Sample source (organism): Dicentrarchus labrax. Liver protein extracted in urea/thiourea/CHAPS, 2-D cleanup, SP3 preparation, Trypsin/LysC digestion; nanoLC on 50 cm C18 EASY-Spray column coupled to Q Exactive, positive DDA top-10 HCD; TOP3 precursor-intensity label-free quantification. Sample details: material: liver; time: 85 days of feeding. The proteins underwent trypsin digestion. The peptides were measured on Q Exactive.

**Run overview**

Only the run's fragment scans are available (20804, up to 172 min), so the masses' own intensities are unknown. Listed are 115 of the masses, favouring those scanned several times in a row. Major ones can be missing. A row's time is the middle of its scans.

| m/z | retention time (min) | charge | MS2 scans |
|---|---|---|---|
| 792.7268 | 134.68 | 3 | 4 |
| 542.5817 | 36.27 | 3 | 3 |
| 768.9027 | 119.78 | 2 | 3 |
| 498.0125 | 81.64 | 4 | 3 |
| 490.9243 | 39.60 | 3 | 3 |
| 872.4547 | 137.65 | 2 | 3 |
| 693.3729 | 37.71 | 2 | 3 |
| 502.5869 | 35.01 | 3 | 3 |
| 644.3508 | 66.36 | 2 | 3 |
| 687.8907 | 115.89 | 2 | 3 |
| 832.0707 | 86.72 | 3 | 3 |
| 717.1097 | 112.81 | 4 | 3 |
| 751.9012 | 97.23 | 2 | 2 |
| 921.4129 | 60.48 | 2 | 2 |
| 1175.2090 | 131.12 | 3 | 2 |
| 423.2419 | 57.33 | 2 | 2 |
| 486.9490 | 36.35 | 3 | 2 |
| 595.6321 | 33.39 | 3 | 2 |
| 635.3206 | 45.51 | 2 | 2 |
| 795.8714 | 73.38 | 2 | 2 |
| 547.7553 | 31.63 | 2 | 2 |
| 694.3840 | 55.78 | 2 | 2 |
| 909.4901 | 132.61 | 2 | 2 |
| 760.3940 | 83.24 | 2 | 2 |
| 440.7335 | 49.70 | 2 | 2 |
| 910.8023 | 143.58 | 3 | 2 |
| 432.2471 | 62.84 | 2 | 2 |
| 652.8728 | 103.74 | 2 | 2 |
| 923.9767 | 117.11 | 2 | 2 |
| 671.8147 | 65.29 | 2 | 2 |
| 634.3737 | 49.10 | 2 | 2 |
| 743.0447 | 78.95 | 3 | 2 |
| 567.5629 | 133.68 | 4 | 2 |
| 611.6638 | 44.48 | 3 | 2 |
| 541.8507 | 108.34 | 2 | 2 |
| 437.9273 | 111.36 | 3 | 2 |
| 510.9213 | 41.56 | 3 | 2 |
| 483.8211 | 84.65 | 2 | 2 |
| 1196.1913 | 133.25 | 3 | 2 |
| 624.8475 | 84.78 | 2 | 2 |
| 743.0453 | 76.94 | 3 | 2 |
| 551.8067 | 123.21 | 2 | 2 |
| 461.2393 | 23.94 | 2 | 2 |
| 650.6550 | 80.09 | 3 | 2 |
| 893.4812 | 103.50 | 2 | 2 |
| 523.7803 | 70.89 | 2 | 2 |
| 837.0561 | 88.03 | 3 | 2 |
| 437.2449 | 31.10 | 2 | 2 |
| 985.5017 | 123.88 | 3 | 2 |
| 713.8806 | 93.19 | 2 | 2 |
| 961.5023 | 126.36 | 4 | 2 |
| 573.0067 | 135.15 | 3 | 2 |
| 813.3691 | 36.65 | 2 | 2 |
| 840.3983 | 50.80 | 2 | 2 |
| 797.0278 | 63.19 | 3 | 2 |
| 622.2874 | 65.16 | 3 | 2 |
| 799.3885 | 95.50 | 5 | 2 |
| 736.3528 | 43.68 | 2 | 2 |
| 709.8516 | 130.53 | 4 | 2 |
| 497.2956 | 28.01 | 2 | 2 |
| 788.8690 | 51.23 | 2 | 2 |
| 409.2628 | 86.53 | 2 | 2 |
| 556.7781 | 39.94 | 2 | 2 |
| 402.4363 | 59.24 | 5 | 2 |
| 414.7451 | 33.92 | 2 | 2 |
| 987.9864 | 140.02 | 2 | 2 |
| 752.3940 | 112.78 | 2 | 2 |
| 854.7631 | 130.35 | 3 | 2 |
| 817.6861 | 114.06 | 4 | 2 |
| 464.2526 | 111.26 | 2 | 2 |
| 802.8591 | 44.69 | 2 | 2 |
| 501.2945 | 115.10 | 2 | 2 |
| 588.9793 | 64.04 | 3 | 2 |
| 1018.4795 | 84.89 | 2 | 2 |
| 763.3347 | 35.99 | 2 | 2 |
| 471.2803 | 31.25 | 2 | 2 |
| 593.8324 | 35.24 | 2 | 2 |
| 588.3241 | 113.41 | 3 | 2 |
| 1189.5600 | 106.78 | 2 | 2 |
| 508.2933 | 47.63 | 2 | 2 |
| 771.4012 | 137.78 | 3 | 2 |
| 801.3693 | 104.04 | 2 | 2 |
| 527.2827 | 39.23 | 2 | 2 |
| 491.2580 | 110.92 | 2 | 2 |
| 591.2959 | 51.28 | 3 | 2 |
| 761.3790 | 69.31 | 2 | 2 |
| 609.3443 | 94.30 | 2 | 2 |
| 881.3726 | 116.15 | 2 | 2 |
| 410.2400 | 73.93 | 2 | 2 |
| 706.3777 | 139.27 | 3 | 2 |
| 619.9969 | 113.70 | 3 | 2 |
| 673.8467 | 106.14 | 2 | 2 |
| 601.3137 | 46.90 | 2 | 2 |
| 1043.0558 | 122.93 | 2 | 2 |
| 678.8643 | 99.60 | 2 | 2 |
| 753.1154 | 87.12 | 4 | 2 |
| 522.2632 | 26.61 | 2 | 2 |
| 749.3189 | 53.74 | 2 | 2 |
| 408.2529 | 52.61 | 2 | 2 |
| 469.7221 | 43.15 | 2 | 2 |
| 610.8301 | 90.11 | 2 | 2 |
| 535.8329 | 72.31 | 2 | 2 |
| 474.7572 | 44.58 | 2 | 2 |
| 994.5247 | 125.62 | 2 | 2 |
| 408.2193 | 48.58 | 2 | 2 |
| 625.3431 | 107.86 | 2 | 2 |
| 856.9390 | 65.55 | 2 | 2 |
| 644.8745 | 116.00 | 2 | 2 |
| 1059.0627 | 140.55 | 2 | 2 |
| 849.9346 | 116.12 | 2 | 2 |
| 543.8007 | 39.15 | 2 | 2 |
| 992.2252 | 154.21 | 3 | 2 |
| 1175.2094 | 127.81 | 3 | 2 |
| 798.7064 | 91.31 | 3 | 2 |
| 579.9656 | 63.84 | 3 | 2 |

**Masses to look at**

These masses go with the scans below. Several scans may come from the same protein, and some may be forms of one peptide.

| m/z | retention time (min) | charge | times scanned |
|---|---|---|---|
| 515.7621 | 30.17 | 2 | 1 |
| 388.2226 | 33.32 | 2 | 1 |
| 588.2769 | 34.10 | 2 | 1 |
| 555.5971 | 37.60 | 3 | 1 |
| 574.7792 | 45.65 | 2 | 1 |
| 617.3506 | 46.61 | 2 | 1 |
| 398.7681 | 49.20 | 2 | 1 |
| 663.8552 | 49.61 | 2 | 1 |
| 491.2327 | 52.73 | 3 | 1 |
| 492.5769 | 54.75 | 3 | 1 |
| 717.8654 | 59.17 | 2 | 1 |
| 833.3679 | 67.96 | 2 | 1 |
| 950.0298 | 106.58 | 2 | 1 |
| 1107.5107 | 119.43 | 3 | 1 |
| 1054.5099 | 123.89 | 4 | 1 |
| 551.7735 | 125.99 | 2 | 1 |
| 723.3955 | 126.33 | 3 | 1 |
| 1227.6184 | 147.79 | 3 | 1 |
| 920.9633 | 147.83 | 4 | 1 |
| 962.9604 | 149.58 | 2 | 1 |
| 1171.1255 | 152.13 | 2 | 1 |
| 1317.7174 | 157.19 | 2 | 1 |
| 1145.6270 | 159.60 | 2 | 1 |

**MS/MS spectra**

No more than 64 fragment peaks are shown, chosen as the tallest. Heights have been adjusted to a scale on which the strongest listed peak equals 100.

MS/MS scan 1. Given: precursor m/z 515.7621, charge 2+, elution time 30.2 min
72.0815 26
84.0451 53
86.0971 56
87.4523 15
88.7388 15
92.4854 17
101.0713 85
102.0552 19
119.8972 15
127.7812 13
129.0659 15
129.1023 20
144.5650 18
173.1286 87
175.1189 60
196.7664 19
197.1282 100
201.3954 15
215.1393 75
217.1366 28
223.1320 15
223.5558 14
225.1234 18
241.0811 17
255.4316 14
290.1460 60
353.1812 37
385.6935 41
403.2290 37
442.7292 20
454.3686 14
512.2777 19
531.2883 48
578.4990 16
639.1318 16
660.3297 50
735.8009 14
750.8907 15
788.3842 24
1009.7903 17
Annotated peaks:
175.12	y1
290.15	y2
403.23	y3
531.29	y4
660.33	y5
788.38	y6
385.69	y6-H2O²⁺
442.73	y7-NH3²⁺
225.12	b2-H2O
353.18	b3-H2O
102.06	a1
215.14	a2
84.05	E-H2O immonium
86.10	L/I immonium
101.07	Q immonium
Candidate sequences: {"ELQEQLDR": 0.99}

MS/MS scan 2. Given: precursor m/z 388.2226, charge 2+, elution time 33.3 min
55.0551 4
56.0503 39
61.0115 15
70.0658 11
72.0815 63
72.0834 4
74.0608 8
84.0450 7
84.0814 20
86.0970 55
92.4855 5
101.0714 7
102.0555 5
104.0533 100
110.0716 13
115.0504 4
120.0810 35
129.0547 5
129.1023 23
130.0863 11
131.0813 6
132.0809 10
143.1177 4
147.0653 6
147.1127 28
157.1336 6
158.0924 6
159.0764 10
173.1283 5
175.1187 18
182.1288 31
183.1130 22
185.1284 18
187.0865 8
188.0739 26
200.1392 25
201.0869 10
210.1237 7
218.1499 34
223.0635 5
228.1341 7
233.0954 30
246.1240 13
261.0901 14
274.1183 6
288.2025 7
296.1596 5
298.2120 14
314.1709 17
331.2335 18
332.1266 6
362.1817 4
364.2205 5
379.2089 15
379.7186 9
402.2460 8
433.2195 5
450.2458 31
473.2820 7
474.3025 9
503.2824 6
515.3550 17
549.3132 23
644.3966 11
Annotated peaks:
147.11	y1
218.15	y2
331.23	y3
515.36	y5
644.40	y6
261.09	b2
332.13	b3
129.10	y1-H2O
130.09	y1-NH3
200.14	y2-H2O
233.10	a2
296.16	int(EAI-H2O)
298.21	int(AII)
314.17	int(EAI)
84.05	E-H2O immonium
84.08	K-NH3 immonium
86.10	L/I immonium
102.06	E immonium
104.05	M immonium
Candidate sequences: {"MEAIIAK": 0.99}

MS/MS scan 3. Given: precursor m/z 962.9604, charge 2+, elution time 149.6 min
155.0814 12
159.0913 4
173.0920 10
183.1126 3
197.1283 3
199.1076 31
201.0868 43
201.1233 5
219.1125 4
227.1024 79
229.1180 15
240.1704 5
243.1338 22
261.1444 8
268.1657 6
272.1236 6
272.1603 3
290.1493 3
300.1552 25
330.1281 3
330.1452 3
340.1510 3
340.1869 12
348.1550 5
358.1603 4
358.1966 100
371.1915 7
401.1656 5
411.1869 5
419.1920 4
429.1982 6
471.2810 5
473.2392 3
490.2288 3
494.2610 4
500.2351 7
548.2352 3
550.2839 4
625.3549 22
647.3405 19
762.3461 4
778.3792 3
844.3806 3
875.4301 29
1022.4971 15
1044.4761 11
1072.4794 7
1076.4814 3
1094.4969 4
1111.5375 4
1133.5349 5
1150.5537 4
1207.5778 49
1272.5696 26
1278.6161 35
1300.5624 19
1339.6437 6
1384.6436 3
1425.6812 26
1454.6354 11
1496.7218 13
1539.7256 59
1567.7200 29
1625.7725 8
Annotated peaks: no assignments
Candidate sequences: not identified

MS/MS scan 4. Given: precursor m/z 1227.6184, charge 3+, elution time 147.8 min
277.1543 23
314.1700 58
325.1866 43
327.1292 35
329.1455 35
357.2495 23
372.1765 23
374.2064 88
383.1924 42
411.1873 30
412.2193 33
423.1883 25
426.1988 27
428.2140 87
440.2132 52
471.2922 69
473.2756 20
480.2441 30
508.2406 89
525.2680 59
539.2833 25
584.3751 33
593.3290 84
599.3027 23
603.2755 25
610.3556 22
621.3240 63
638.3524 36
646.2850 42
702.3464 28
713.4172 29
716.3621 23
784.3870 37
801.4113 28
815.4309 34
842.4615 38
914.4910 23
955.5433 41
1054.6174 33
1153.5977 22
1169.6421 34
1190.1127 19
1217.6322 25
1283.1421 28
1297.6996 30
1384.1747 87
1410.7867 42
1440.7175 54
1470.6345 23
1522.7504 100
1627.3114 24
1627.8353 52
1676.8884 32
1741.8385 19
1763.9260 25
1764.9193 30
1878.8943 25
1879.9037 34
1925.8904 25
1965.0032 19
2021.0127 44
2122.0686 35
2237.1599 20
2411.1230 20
Annotated peaks:
357.25	y3
471.29	y4
584.38	y5
713.42	y6
842.46	y7
955.54	y8
1054.62	y9
1169.64	y10
1297.70	y11
1410.79	y12
1676.89	y14
1763.93	y15
2021.01	y18
2122.07	y19
1153.60	y21²⁺
1217.63	y23²⁺
1283.14	y24²⁺
1384.17	y26²⁺
1440.72	y27²⁺
1627.31	y30²⁺
1741.84	y32²⁺
314.17	b3
428.21	b4
525.27	b5
638.35	b6
801.41	b7
914.49	b8
411.19	b4-NH3
508.24	b5-NH3
621.32	b6-NH3
784.39	b7-NH3
610.36	a6
277.15	int(IY)
325.19	int(NPI)
327.13	int(DNP)
329.15	int(VDN)
372.18	int(LEE)
374.21	int(PIY)
426.20	int(VDNP)
440.21	int(DNPI)
1764.92	y15 M+1
Candidate sequences: {"VVDNPIYLSDMGAALTGAESHELQDVLEEINIPK": 0.99}

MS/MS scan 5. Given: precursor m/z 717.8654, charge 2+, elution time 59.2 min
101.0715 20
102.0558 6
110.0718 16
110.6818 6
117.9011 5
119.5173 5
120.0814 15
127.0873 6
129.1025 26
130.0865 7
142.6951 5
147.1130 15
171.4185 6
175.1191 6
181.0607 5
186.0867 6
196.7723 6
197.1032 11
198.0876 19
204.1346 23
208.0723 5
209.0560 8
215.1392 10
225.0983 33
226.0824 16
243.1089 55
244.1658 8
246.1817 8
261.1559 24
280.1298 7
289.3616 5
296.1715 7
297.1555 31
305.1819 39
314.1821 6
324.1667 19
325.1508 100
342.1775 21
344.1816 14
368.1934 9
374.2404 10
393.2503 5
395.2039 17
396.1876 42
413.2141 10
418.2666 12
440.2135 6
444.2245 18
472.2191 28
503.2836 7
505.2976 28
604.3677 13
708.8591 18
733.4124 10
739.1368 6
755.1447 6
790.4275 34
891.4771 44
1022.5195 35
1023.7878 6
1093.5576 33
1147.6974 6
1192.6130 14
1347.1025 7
Annotated peaks:
147.11	y1
204.13	y2
305.18	y3
418.27	y4
505.30	y5
604.37	y6
733.41	y7
790.43	y8
891.48	y9
1022.52	y10
1093.56	y11
243.11	b2
342.18	b3
413.21	b4
129.10	y1-H2O
130.09	y1-NH3
225.10	b2-H2O
226.08	b2-NH3
324.17	b3-H2O
325.15	b3-NH3
395.20	b4-H2O
396.19	b4-NH3
101.07	a1
314.18	a3
708.86	precursor-H2O²⁺
215.14	int(LT)
102.06	E immonium
Candidate sequences: {"QNVAMTGEVSLTGK": 0.99}

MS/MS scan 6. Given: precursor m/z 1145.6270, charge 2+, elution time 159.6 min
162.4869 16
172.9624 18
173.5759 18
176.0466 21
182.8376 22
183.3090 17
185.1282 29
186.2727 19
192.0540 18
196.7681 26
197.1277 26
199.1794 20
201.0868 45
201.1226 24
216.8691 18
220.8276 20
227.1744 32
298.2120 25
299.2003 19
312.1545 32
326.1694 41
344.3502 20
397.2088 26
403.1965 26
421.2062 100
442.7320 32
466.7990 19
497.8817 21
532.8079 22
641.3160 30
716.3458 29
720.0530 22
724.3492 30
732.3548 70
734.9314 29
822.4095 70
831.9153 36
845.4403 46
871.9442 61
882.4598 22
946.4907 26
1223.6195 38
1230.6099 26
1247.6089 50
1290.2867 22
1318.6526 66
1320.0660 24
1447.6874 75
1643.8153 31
Annotated peaks:
421.21	b4
732.35	b7
845.44	b8
946.49	b9
1247.61	b12
1318.65	b13
1447.69	b14
403.20	b4-H2O
1643.82	b16-H2O
298.21	int(ALL)
312.15	int(PDV)
641.32	int(PDVLTD)
Candidate sequences: {"VGYTPDVLTDSVAELTVALLLT": 0.90}

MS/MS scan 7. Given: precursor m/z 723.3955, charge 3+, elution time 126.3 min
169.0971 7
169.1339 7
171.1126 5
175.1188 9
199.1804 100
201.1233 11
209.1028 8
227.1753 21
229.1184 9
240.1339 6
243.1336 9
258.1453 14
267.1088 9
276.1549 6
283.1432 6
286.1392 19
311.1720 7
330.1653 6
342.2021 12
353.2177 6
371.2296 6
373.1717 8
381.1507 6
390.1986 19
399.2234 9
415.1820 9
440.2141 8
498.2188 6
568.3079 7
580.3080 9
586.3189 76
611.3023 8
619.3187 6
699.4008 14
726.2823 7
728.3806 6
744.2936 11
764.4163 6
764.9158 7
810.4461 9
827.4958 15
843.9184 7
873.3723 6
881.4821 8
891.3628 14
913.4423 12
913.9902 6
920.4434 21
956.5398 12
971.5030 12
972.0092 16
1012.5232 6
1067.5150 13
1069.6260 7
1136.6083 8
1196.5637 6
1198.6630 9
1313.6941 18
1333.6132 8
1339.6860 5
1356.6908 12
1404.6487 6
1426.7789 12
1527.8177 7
Annotated peaks:
276.15	y2
390.20	y3
586.32	y5
699.40	y6
827.50	y7
956.54	y8
1069.63	y9
1198.66	y10
1313.69	y11
1426.78	y12
1527.82	y13
764.42	y13²⁺
913.99	y16²⁺
971.50	y17²⁺
227.18	b2
342.20	b3
399.22	b4
258.15	y2-H2O
373.17	y3-NH3
568.31	y5-H2O
881.48	b16-NH3²⁺
199.18	a2
371.23	a4
171.11	int(GL)
201.12	int(ID-CO)
229.12	int(ID)
243.13	int(LE)
286.14	int(IDG)
311.17	int(PVN)
330.17	int(TLD)
415.18	int(DGLE)
440.21	int(PVNE)
764.92	y13²⁺ M+1
972.01	y17²⁺ M+1
Candidate sequences: {"IIDGLETLDELEKLPVNEK": 0.99}

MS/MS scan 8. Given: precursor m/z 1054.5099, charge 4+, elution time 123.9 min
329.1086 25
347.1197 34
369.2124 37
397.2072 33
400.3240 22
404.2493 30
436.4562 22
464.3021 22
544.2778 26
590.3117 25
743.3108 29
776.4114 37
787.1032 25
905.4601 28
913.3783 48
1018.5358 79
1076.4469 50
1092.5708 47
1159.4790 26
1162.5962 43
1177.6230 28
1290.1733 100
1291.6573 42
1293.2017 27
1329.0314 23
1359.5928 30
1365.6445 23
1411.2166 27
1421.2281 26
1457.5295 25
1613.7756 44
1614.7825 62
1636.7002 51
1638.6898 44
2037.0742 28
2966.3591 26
Annotated peaks: no assignments
Candidate sequences: unassigned

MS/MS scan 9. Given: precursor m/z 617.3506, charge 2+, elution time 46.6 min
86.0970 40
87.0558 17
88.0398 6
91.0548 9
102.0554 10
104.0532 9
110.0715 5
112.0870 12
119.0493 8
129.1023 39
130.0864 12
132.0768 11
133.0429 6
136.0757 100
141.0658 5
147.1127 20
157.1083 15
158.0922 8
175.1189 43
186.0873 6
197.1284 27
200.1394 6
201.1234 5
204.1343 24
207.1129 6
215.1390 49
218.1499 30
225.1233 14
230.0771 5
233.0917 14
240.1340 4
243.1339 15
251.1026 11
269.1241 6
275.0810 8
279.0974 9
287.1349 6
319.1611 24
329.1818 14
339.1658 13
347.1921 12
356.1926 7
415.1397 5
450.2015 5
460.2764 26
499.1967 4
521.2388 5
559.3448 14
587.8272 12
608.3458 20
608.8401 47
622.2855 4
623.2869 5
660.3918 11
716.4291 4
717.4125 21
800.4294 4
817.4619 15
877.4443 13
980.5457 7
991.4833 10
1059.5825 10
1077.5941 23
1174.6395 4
Annotated peaks:
175.12	y1
716.43	y6
980.55	y8
1077.59	y9
817.46	b7
1059.58	b9
157.11	y1-H2O
158.09	y1-NH3
287.13	y2-NH3
800.43	b7-NH3
608.35	precursor-H2O²⁺
608.84	precursor-NH3²⁺
86.10	L/I immonium
102.06	E immonium
112.09	R-NH3 immonium
136.08	Y immonium
Candidate sequences: {"RPYTVSLIER": 0.99}

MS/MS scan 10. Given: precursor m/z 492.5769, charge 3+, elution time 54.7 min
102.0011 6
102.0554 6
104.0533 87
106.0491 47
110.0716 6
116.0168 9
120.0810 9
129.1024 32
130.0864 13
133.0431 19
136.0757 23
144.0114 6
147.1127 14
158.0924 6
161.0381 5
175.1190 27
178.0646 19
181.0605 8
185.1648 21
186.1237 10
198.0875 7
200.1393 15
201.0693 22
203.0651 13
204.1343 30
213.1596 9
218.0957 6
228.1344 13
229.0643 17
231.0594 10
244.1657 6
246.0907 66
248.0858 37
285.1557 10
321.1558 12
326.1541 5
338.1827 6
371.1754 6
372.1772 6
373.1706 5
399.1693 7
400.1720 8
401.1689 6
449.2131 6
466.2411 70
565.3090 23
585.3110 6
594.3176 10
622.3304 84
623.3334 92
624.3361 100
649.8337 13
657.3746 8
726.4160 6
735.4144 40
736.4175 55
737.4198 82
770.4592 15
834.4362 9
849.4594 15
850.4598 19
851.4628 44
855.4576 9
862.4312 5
Annotated peaks:
147.11	y1
204.13	y2
594.32	y10²⁺
129.10	y1-H2O
130.09	y1-NH3
186.12	y2-H2O
585.31	y10-H2O²⁺
649.83	y11-NH3²⁺
133.04	a1
102.06	E immonium
Candidate sequences: {"C[+57.0215]QEEIDRVLEGK": 0.90}

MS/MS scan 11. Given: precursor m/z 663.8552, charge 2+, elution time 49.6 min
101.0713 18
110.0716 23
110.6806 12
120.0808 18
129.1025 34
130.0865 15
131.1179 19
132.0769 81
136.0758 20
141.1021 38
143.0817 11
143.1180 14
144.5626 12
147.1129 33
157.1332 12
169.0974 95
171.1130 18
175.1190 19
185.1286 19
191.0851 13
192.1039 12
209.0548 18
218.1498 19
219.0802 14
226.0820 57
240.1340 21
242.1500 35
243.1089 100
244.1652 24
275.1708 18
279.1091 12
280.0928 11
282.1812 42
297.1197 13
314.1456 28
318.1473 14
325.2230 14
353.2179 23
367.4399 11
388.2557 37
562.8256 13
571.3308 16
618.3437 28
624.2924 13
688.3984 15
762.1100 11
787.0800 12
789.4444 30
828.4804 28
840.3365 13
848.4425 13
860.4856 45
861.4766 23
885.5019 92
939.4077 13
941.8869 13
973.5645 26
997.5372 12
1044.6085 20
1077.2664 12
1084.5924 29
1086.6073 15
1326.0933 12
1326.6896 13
Annotated peaks:
147.11	y1
218.15	y2
275.17	y3
388.26	y4
618.34	y6
828.48	y8
885.50	y9
1084.59	y11
243.11	b2
314.15	b3
129.10	y1-H2O
130.09	y1-NH3
226.08	b2-NH3
297.12	b3-NH3
242.15	int(IGA)
101.07	Q immonium
Candidate sequences: {"NQAQGPLTEIGAK": 0.99}

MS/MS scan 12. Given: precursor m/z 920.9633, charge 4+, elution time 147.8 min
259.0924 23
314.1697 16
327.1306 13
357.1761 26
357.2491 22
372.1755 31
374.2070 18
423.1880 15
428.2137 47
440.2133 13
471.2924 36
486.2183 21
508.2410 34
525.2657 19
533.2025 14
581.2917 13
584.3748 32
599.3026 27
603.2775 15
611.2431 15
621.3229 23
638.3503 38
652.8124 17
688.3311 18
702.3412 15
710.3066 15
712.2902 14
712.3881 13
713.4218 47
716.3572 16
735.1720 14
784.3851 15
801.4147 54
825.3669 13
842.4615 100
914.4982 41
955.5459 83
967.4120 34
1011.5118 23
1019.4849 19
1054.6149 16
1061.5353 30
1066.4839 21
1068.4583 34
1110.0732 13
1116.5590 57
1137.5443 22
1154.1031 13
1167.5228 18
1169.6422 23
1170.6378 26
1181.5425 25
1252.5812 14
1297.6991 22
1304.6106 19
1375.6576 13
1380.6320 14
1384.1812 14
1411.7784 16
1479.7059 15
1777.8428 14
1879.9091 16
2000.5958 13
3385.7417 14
The same neutral mass as scan 4, at another charge and at about the same time. Recurring here: scan 4's y5, y6, y7, y8, y9, y10, y11 and y26²⁺.
Annotated peaks:
357.25	y3
471.29	y4
584.37	y5
713.42	y6
842.46	y7
955.55	y8
1054.61	y9
1169.64	y10
1297.70	y11
1061.54	y19²⁺
1384.18	y26²⁺
314.17	b3
428.21	b4
525.27	b5
638.35	b6
801.41	b7
914.50	b8
1116.56	b10
1304.61	b12
1375.66	b13
508.24	b5-NH3
621.32	b6-NH3
784.39	b7-NH3
259.09	int(EE)
327.13	int(DNP)
357.18	int(LQD)
372.18	int(LEE)
374.21	int(PIY)
440.21	int(DNPI)
486.22	int(ELQD)
1170.64	y10 M+1
Candidate sequences: {"VVDNPIYLSDMGAALTGAESHELQDVLEEINIPK": 0.99}

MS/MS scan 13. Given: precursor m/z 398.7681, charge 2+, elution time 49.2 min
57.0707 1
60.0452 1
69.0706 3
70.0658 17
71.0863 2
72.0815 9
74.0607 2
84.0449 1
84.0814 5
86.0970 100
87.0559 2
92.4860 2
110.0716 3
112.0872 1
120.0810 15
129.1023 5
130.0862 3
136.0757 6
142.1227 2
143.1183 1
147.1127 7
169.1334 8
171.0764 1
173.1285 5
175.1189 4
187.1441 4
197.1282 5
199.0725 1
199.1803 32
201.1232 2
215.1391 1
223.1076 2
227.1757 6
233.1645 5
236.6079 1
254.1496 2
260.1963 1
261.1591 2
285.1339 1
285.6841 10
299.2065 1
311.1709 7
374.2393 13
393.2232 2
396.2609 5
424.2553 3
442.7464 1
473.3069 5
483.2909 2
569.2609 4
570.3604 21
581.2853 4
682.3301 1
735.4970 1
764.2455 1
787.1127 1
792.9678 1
Annotated peaks:
147.11	y1
260.20	y2
374.24	y4
473.31	y5
570.36	y6
285.68	y6²⁺
227.18	b2
129.10	y1-H2O
130.09	y1-NH3
299.21	y3-H2O
199.18	a2
169.13	int(PV-CO)
197.13	int(PV)
254.15	int(PVG)
311.17	int(PVGG)
424.26	int(PVGGI)
70.07	P immonium
72.08	V immonium
84.08	K-NH3 immonium
86.10	L/I immonium
Candidate sequences: {"ILPVGGIK": 0.99}

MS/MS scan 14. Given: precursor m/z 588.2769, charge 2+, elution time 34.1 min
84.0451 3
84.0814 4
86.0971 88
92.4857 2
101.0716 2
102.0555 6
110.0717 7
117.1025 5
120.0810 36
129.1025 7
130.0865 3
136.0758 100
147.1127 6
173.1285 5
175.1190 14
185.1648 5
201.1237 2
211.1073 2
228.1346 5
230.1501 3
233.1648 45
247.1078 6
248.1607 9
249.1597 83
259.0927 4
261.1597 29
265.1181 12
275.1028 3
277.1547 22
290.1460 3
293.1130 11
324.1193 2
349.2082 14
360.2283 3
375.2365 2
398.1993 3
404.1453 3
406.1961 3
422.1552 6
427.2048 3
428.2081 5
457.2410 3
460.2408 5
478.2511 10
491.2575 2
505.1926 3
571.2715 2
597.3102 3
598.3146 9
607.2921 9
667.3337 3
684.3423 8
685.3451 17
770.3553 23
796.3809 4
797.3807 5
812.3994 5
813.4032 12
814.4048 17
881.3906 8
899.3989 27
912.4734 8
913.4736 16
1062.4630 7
Annotated peaks:
147.11	y1
248.16	y2
349.21	y3
478.25	y4
607.29	y5
770.36	y6
899.40	y7
1062.46	y8
277.15	b2
406.20	b3
129.10	y1-H2O
130.09	y1-NH3
230.15	y2-H2O
460.24	y4-H2O
881.39	y7-H2O
249.16	a2
259.09	int(EE)
265.12	int(YE-CO)
275.10	int(YE-H2O)
293.11	int(YE)
404.15	int(EYE-H2O)
422.16	int(EYE)
84.05	E-H2O immonium
84.08	K-NH3 immonium
86.10	L/I immonium
102.06	E immonium
136.08	Y immonium
Candidate sequences: {"LYEYEETTK": 0.99}

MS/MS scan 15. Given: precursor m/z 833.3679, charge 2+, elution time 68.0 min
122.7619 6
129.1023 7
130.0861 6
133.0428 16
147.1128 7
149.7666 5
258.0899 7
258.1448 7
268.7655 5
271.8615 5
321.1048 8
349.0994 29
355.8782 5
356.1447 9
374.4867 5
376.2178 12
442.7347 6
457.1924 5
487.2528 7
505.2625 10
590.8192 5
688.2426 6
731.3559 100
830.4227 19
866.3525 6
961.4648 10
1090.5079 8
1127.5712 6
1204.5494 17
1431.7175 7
Annotated peaks:
147.11	y1
376.22	y3
505.26	y4
731.36	y6
830.42	y7
961.46	y8
1090.51	y9
1204.55	y10
349.10	b3
129.10	y1-H2O
130.09	y1-NH3
258.14	y2-NH3
487.25	y4-H2O
688.24	b6-NH3
321.10	a3
356.14	int(PEE)
457.19	int(PEET)
133.04	C(cam) immonium
Candidate sequences: {"MGC[+57.0215]LNEMVPEETQK": 0.99}

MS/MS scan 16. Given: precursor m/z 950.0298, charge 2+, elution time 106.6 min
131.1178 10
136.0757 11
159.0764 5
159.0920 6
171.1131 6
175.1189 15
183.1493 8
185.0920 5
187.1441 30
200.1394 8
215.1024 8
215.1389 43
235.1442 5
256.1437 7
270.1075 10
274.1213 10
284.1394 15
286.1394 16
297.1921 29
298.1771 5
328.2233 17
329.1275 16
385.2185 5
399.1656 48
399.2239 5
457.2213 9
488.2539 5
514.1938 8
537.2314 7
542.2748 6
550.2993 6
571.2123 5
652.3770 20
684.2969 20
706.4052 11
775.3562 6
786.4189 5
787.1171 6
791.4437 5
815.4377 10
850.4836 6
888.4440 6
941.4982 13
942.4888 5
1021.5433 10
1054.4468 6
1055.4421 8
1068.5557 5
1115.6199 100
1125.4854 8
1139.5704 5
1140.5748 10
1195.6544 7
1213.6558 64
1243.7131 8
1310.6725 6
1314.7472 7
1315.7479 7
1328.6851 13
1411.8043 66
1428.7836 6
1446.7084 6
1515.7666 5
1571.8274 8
Annotated peaks:
175.12	y1
550.30	y4
791.44	y6
1115.62	y9
1243.71	y10
1314.75	y11
1411.80	y12
706.41	y12²⁺
1571.83	y13
786.42	y13²⁺
215.14	b2
328.22	b3
488.25	b4
385.22	y3-H2O
187.14	a2
200.14	int(AK)
274.12	int(LC[+57.0215])
297.19	int(PAK)
329.13	int(C[+57.0215]PA)
457.22	int(C[+57.0215]PAK)
1315.75	y11 M+1
Candidate sequences: {"TLLC[+57.0215]PAKPINLQFLDR": 0.99}

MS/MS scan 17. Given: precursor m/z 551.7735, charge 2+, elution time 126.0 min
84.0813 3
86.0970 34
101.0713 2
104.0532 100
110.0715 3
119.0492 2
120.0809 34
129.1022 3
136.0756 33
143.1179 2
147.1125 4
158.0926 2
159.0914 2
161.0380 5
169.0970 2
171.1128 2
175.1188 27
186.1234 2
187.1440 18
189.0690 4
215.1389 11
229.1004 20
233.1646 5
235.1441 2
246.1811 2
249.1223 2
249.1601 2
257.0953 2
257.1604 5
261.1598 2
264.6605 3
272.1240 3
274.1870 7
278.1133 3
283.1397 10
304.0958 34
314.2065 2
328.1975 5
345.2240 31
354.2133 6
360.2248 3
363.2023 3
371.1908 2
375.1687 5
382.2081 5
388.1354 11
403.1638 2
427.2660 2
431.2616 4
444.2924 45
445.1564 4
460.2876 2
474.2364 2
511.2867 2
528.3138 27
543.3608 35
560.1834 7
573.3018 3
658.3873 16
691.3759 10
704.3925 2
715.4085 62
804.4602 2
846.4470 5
Annotated peaks:
175.12	y1
274.19	y2
345.22	y3
444.29	y4
543.36	y5
658.39	y6
715.41	y7
846.45	y8
257.10	b2
388.14	b3
445.16	b4
560.18	b5
158.09	y1-NH3
257.16	y2-NH3
328.20	y3-NH3
427.27	y4-NH3
229.10	a2
143.12	int(VA-CO)
171.11	int(VA)
189.07	int(MG)
272.12	int(GDV)
304.10	int(MGD)
371.19	int(GDVV)
403.16	int(MGDV)
86.10	L/I immonium
104.05	M immonium
Candidate sequences: {"C[+39.9949]IMGDVVAVR": 0.75}

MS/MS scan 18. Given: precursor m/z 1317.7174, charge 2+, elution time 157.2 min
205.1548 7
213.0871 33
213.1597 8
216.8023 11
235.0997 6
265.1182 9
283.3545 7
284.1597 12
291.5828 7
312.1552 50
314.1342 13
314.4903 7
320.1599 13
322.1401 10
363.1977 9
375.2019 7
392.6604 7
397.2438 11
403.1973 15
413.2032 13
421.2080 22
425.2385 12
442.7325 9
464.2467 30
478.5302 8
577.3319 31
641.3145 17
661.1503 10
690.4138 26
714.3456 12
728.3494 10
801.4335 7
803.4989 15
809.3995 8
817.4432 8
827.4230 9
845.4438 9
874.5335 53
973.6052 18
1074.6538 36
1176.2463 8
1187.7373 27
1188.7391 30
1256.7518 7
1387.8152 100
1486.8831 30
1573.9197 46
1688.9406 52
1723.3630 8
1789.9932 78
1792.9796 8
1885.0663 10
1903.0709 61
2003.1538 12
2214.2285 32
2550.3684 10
Annotated peaks:
363.20	y3
464.25	y4
577.33	y5
690.41	y6
803.50	y7
874.53	y8
973.61	y9
1074.65	y10
1187.74	y11
1387.82	y13
1486.88	y14
1573.92	y15
1688.94	y16
1789.99	y17
1903.07	y18
2214.23	y21
320.16	b3
421.21	b4
845.44	b8
1885.07	y18-H2O
403.20	b4-H2O
714.35	b7-H2O
827.42	b8-H2O
817.44	a8
213.09	int(PD)
213.16	int(VL)
265.12	int(YT)
312.16	int(PDV)
314.13	int(TPD)
322.14	int(GYT)
413.20	int(TPDV)
425.24	int(PDVL)
641.31	int(PDVLTD)
1188.74	y11 M+1
Candidate sequences: {"VGYTPDVLTDSVAELTVALLLTTSR": 0.99}

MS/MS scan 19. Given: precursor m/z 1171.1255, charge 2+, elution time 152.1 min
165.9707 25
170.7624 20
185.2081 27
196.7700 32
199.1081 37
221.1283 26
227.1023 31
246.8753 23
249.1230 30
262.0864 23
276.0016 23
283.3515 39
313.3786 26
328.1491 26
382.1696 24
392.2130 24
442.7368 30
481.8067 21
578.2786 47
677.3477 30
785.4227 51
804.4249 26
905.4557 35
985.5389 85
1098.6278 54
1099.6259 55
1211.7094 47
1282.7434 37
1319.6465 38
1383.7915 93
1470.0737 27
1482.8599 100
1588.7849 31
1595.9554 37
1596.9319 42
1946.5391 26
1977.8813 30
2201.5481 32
Annotated peaks:
785.42	y7
985.54	y9
1098.63	y10
1211.71	y11
1282.74	y12
1383.79	y13
1482.86	y14
1595.96	y15
1099.63	y10 M+1
Candidate sequences: {"DGPSAGC[+57.0215]TIVTALLSLATNQPVR": 0.90}

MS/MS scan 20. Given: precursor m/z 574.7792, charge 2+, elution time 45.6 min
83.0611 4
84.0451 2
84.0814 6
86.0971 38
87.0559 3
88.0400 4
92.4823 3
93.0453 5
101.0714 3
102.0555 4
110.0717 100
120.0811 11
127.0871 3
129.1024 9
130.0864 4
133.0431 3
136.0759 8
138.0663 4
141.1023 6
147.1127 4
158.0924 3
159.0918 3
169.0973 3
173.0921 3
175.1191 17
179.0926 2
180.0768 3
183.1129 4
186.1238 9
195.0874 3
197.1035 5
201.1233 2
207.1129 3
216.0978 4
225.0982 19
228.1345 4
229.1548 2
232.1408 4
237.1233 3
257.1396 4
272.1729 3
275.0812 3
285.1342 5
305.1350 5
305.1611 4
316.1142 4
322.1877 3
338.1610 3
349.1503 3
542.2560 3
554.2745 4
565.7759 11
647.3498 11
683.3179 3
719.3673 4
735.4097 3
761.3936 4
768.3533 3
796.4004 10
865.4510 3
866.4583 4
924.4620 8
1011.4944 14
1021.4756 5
Annotated peaks:
175.12	y1
322.19	y2
554.27	y4
683.32	y5
796.40	y6
924.46	y7
1011.49	y8
225.10	b2
158.09	y1-NH3
305.16	y2-NH3
197.10	a2
565.78	precursor-H2O²⁺
216.10	int(SQ)
84.05	E-H2O immonium
86.10	L/I immonium
101.07	Q immonium
102.06	E immonium
110.07	H immonium
120.08	F immonium
Candidate sequences: {"HSQLETMFR": 0.99}

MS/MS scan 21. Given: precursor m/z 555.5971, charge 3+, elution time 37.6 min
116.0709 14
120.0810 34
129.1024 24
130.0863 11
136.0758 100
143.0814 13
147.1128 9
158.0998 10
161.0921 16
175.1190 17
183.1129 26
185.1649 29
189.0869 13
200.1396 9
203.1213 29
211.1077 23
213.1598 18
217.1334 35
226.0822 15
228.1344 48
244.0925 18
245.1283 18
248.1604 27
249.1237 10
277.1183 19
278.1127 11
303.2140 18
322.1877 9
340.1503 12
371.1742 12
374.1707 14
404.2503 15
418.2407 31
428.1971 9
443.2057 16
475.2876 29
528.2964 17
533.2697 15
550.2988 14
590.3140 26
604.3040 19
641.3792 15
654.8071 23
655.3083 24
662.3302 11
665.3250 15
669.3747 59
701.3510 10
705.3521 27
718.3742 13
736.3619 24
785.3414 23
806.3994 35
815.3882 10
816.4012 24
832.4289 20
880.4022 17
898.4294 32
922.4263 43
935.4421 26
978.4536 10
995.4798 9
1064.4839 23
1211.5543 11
Annotated peaks:
147.11	y1
303.21	y2
418.24	y3
533.27	y4
604.30	y5
705.35	y6
806.40	y7
935.44	y8
1064.48	y9
1211.55	y10
654.81	y11²⁺
228.13	b2
129.10	y1-H2O
130.09	y1-NH3
211.11	b2-NH3
340.15	b3-NH3
200.14	a2
374.17	int(EPF)
120.08	F immonium
655.31	y11²⁺ M+1
Candidate sequences: {"LNEPFEETTADDRK": 0.99}
Probable second peptide in the scan: KGPC[+57.0215]IIYNQDAGVTK/3 at m/z 555.29, with y2 248.16, y4 404.25, b4 443.21, y5 475.29, y6 590.31, b6 669.37, y7 718.37, y9 995.48

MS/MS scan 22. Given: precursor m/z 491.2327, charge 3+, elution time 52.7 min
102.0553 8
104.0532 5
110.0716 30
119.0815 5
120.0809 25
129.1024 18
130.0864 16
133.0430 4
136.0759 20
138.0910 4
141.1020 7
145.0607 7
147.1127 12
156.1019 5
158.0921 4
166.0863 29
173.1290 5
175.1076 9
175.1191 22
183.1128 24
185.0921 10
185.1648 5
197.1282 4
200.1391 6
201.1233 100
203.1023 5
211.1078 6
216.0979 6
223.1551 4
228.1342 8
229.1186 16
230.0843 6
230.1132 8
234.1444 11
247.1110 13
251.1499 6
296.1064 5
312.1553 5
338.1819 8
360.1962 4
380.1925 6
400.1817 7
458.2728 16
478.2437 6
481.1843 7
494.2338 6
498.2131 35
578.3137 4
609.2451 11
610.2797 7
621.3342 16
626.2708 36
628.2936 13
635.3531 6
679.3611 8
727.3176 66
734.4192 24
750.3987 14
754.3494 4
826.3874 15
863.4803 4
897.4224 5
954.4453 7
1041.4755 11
Annotated peaks:
175.12	y1
338.18	y2
498.21	y3
626.27	y4
727.32	y5
826.39	y6
897.42	y7
954.45	y8
1041.48	y9
229.12	b2
158.09	y1-NH3
481.18	y3-NH3
609.25	y4-NH3
211.11	b2-H2O
312.16	b3-H2O
628.29	b7-H2O
201.12	a2
145.06	int(SG)
175.11	int(TT-CO)
185.09	int(TT-H2O)
203.10	int(TT)
216.10	int(SGA)
230.11	int(TQ)
133.04	C(cam) immonium
136.08	Y immonium
Candidate sequences: {"DLTTSGAVTQC[+57.0215]YR": 0.99}
Probable second peptide in the scan: LNLEHIATSSAVSK/3 at m/z 490.60, with y1 147.11, b2 228.13, y2 234.14, y6 578.31, y7 679.36, y8 750.40, y9 863.48

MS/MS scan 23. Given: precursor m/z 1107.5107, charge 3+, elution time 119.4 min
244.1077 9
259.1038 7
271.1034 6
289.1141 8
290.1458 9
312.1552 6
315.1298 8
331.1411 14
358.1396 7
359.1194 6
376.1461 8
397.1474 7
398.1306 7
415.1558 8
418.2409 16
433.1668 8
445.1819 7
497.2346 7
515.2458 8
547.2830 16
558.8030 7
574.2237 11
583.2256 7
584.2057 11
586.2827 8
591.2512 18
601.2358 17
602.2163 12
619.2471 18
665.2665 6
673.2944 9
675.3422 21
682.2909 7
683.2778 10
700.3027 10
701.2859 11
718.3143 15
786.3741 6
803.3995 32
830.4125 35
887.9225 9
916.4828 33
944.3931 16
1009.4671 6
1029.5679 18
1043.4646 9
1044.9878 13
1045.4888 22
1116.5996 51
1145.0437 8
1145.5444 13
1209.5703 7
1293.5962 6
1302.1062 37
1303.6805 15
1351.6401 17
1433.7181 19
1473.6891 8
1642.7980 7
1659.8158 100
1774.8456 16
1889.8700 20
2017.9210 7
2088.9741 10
Annotated peaks: no assignments
Candidate sequences: not identified

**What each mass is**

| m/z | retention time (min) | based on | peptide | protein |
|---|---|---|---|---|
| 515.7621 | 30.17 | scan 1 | ELQEQLDR | ezra |
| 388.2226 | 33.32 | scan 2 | MEAIIAK | ezra |
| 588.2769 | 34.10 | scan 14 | LYEYEETTK | ezra |
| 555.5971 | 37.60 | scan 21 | LNEPFEETTADDRK | Cellular retinoic acid-binding protein 1 (A0A8C4HPY6) |
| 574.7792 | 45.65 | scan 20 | HSQLETMFR | sbds |
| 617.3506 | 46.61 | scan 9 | RPYTVSLIER | sbds |
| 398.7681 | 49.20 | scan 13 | ILPVGGIK | LONP1 |
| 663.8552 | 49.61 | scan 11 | NQAQGPLTEIGAK | Cytochrome P450 family 27 subfamily A member 3 (A0A8C4FEL1) |
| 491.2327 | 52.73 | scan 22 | DLTTSGAVTQC[+57.0215]YR | rpl18a |
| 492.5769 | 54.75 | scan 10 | C[+57.0215]QEEIDRVLEGK | Cytochrome P450 2F2-like (A0A8P4G8B7) |
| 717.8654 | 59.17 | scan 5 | QNVAMTGEVSLTGK | LONP1 |
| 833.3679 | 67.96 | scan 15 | MGC[+57.0215]LNEMVPEETQK | Cytochrome P450 family 27 subfamily A member 3 (A0A8C4FEL1) |
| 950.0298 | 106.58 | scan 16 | TLLC[+57.0215]PAKPINLQFLDR | Cytochrome P450 family 27 subfamily A member 3 (A0A8C4FEL1) |
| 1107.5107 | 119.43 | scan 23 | unknown | - |
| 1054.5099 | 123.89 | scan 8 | unknown | - |
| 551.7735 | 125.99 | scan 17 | C[+39.9949]IMGDVVAVR (uncertain) | Cellular retinoic acid-binding protein 1 (A0A8C4HPY6), if the peptide is right |
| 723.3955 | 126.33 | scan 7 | IIDGLETLDELEKLPVNEK | Peptidyl-prolyl cis-trans isomerase (A0A8C4EVG6) |
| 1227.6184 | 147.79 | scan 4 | VVDNPIYLSDMGAALTGAESHELQDVLEEINIPK | LONP1 |
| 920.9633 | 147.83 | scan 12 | VVDNPIYLSDMGAALTGAESHELQDVLEEINIPK | LONP1 |
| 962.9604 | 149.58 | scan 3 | unknown | - |
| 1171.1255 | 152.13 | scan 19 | DGPSAGC[+57.0215]TIVTALLSLATNQPVR | LONP1 |
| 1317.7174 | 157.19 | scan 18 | VGYTPDVLTDSVAELTVALLLTTSR | grhprb |
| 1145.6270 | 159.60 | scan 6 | VGYTPDVLTDSVAELTVALLLT | grhprb |

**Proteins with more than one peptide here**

- Scans 1, 2 and 14: 3 peptides of Ezrin a (ezra, A0A8P4KIT7). These scans cover residues 351-359, 364-371 and 394-400 of its 594 residues.
- Scans 4, 5, 12, 13 and 19: 4 peptides of Lon protease homolog, mitochondrial (LONP1, A0A8P4G4S7). These scans cover residues 378-411 and 905-949 of its 1005 residues.
- Scans 6 and 18: 2 peptides of Glyoxylate reductase/hydroxypyruvate reductase (grhprb, A0A8C4IWT2). These scans cover residues 131-155 of its 359 residues.
- Scans 9 and 20: 2 peptides of Ribosome maturation protein SBDS (sbds, A0A8P4GAW9). These scans cover residues 101-109 and 126-135 of its 249 residues.
- Scans 11, 15 and 16: 3 peptides of Cytochrome P450 family 27 subfamily A member 3 (A0A8C4FEL1). These scans cover residues 182-194, 267-280 and 550-565 of its 580 residues.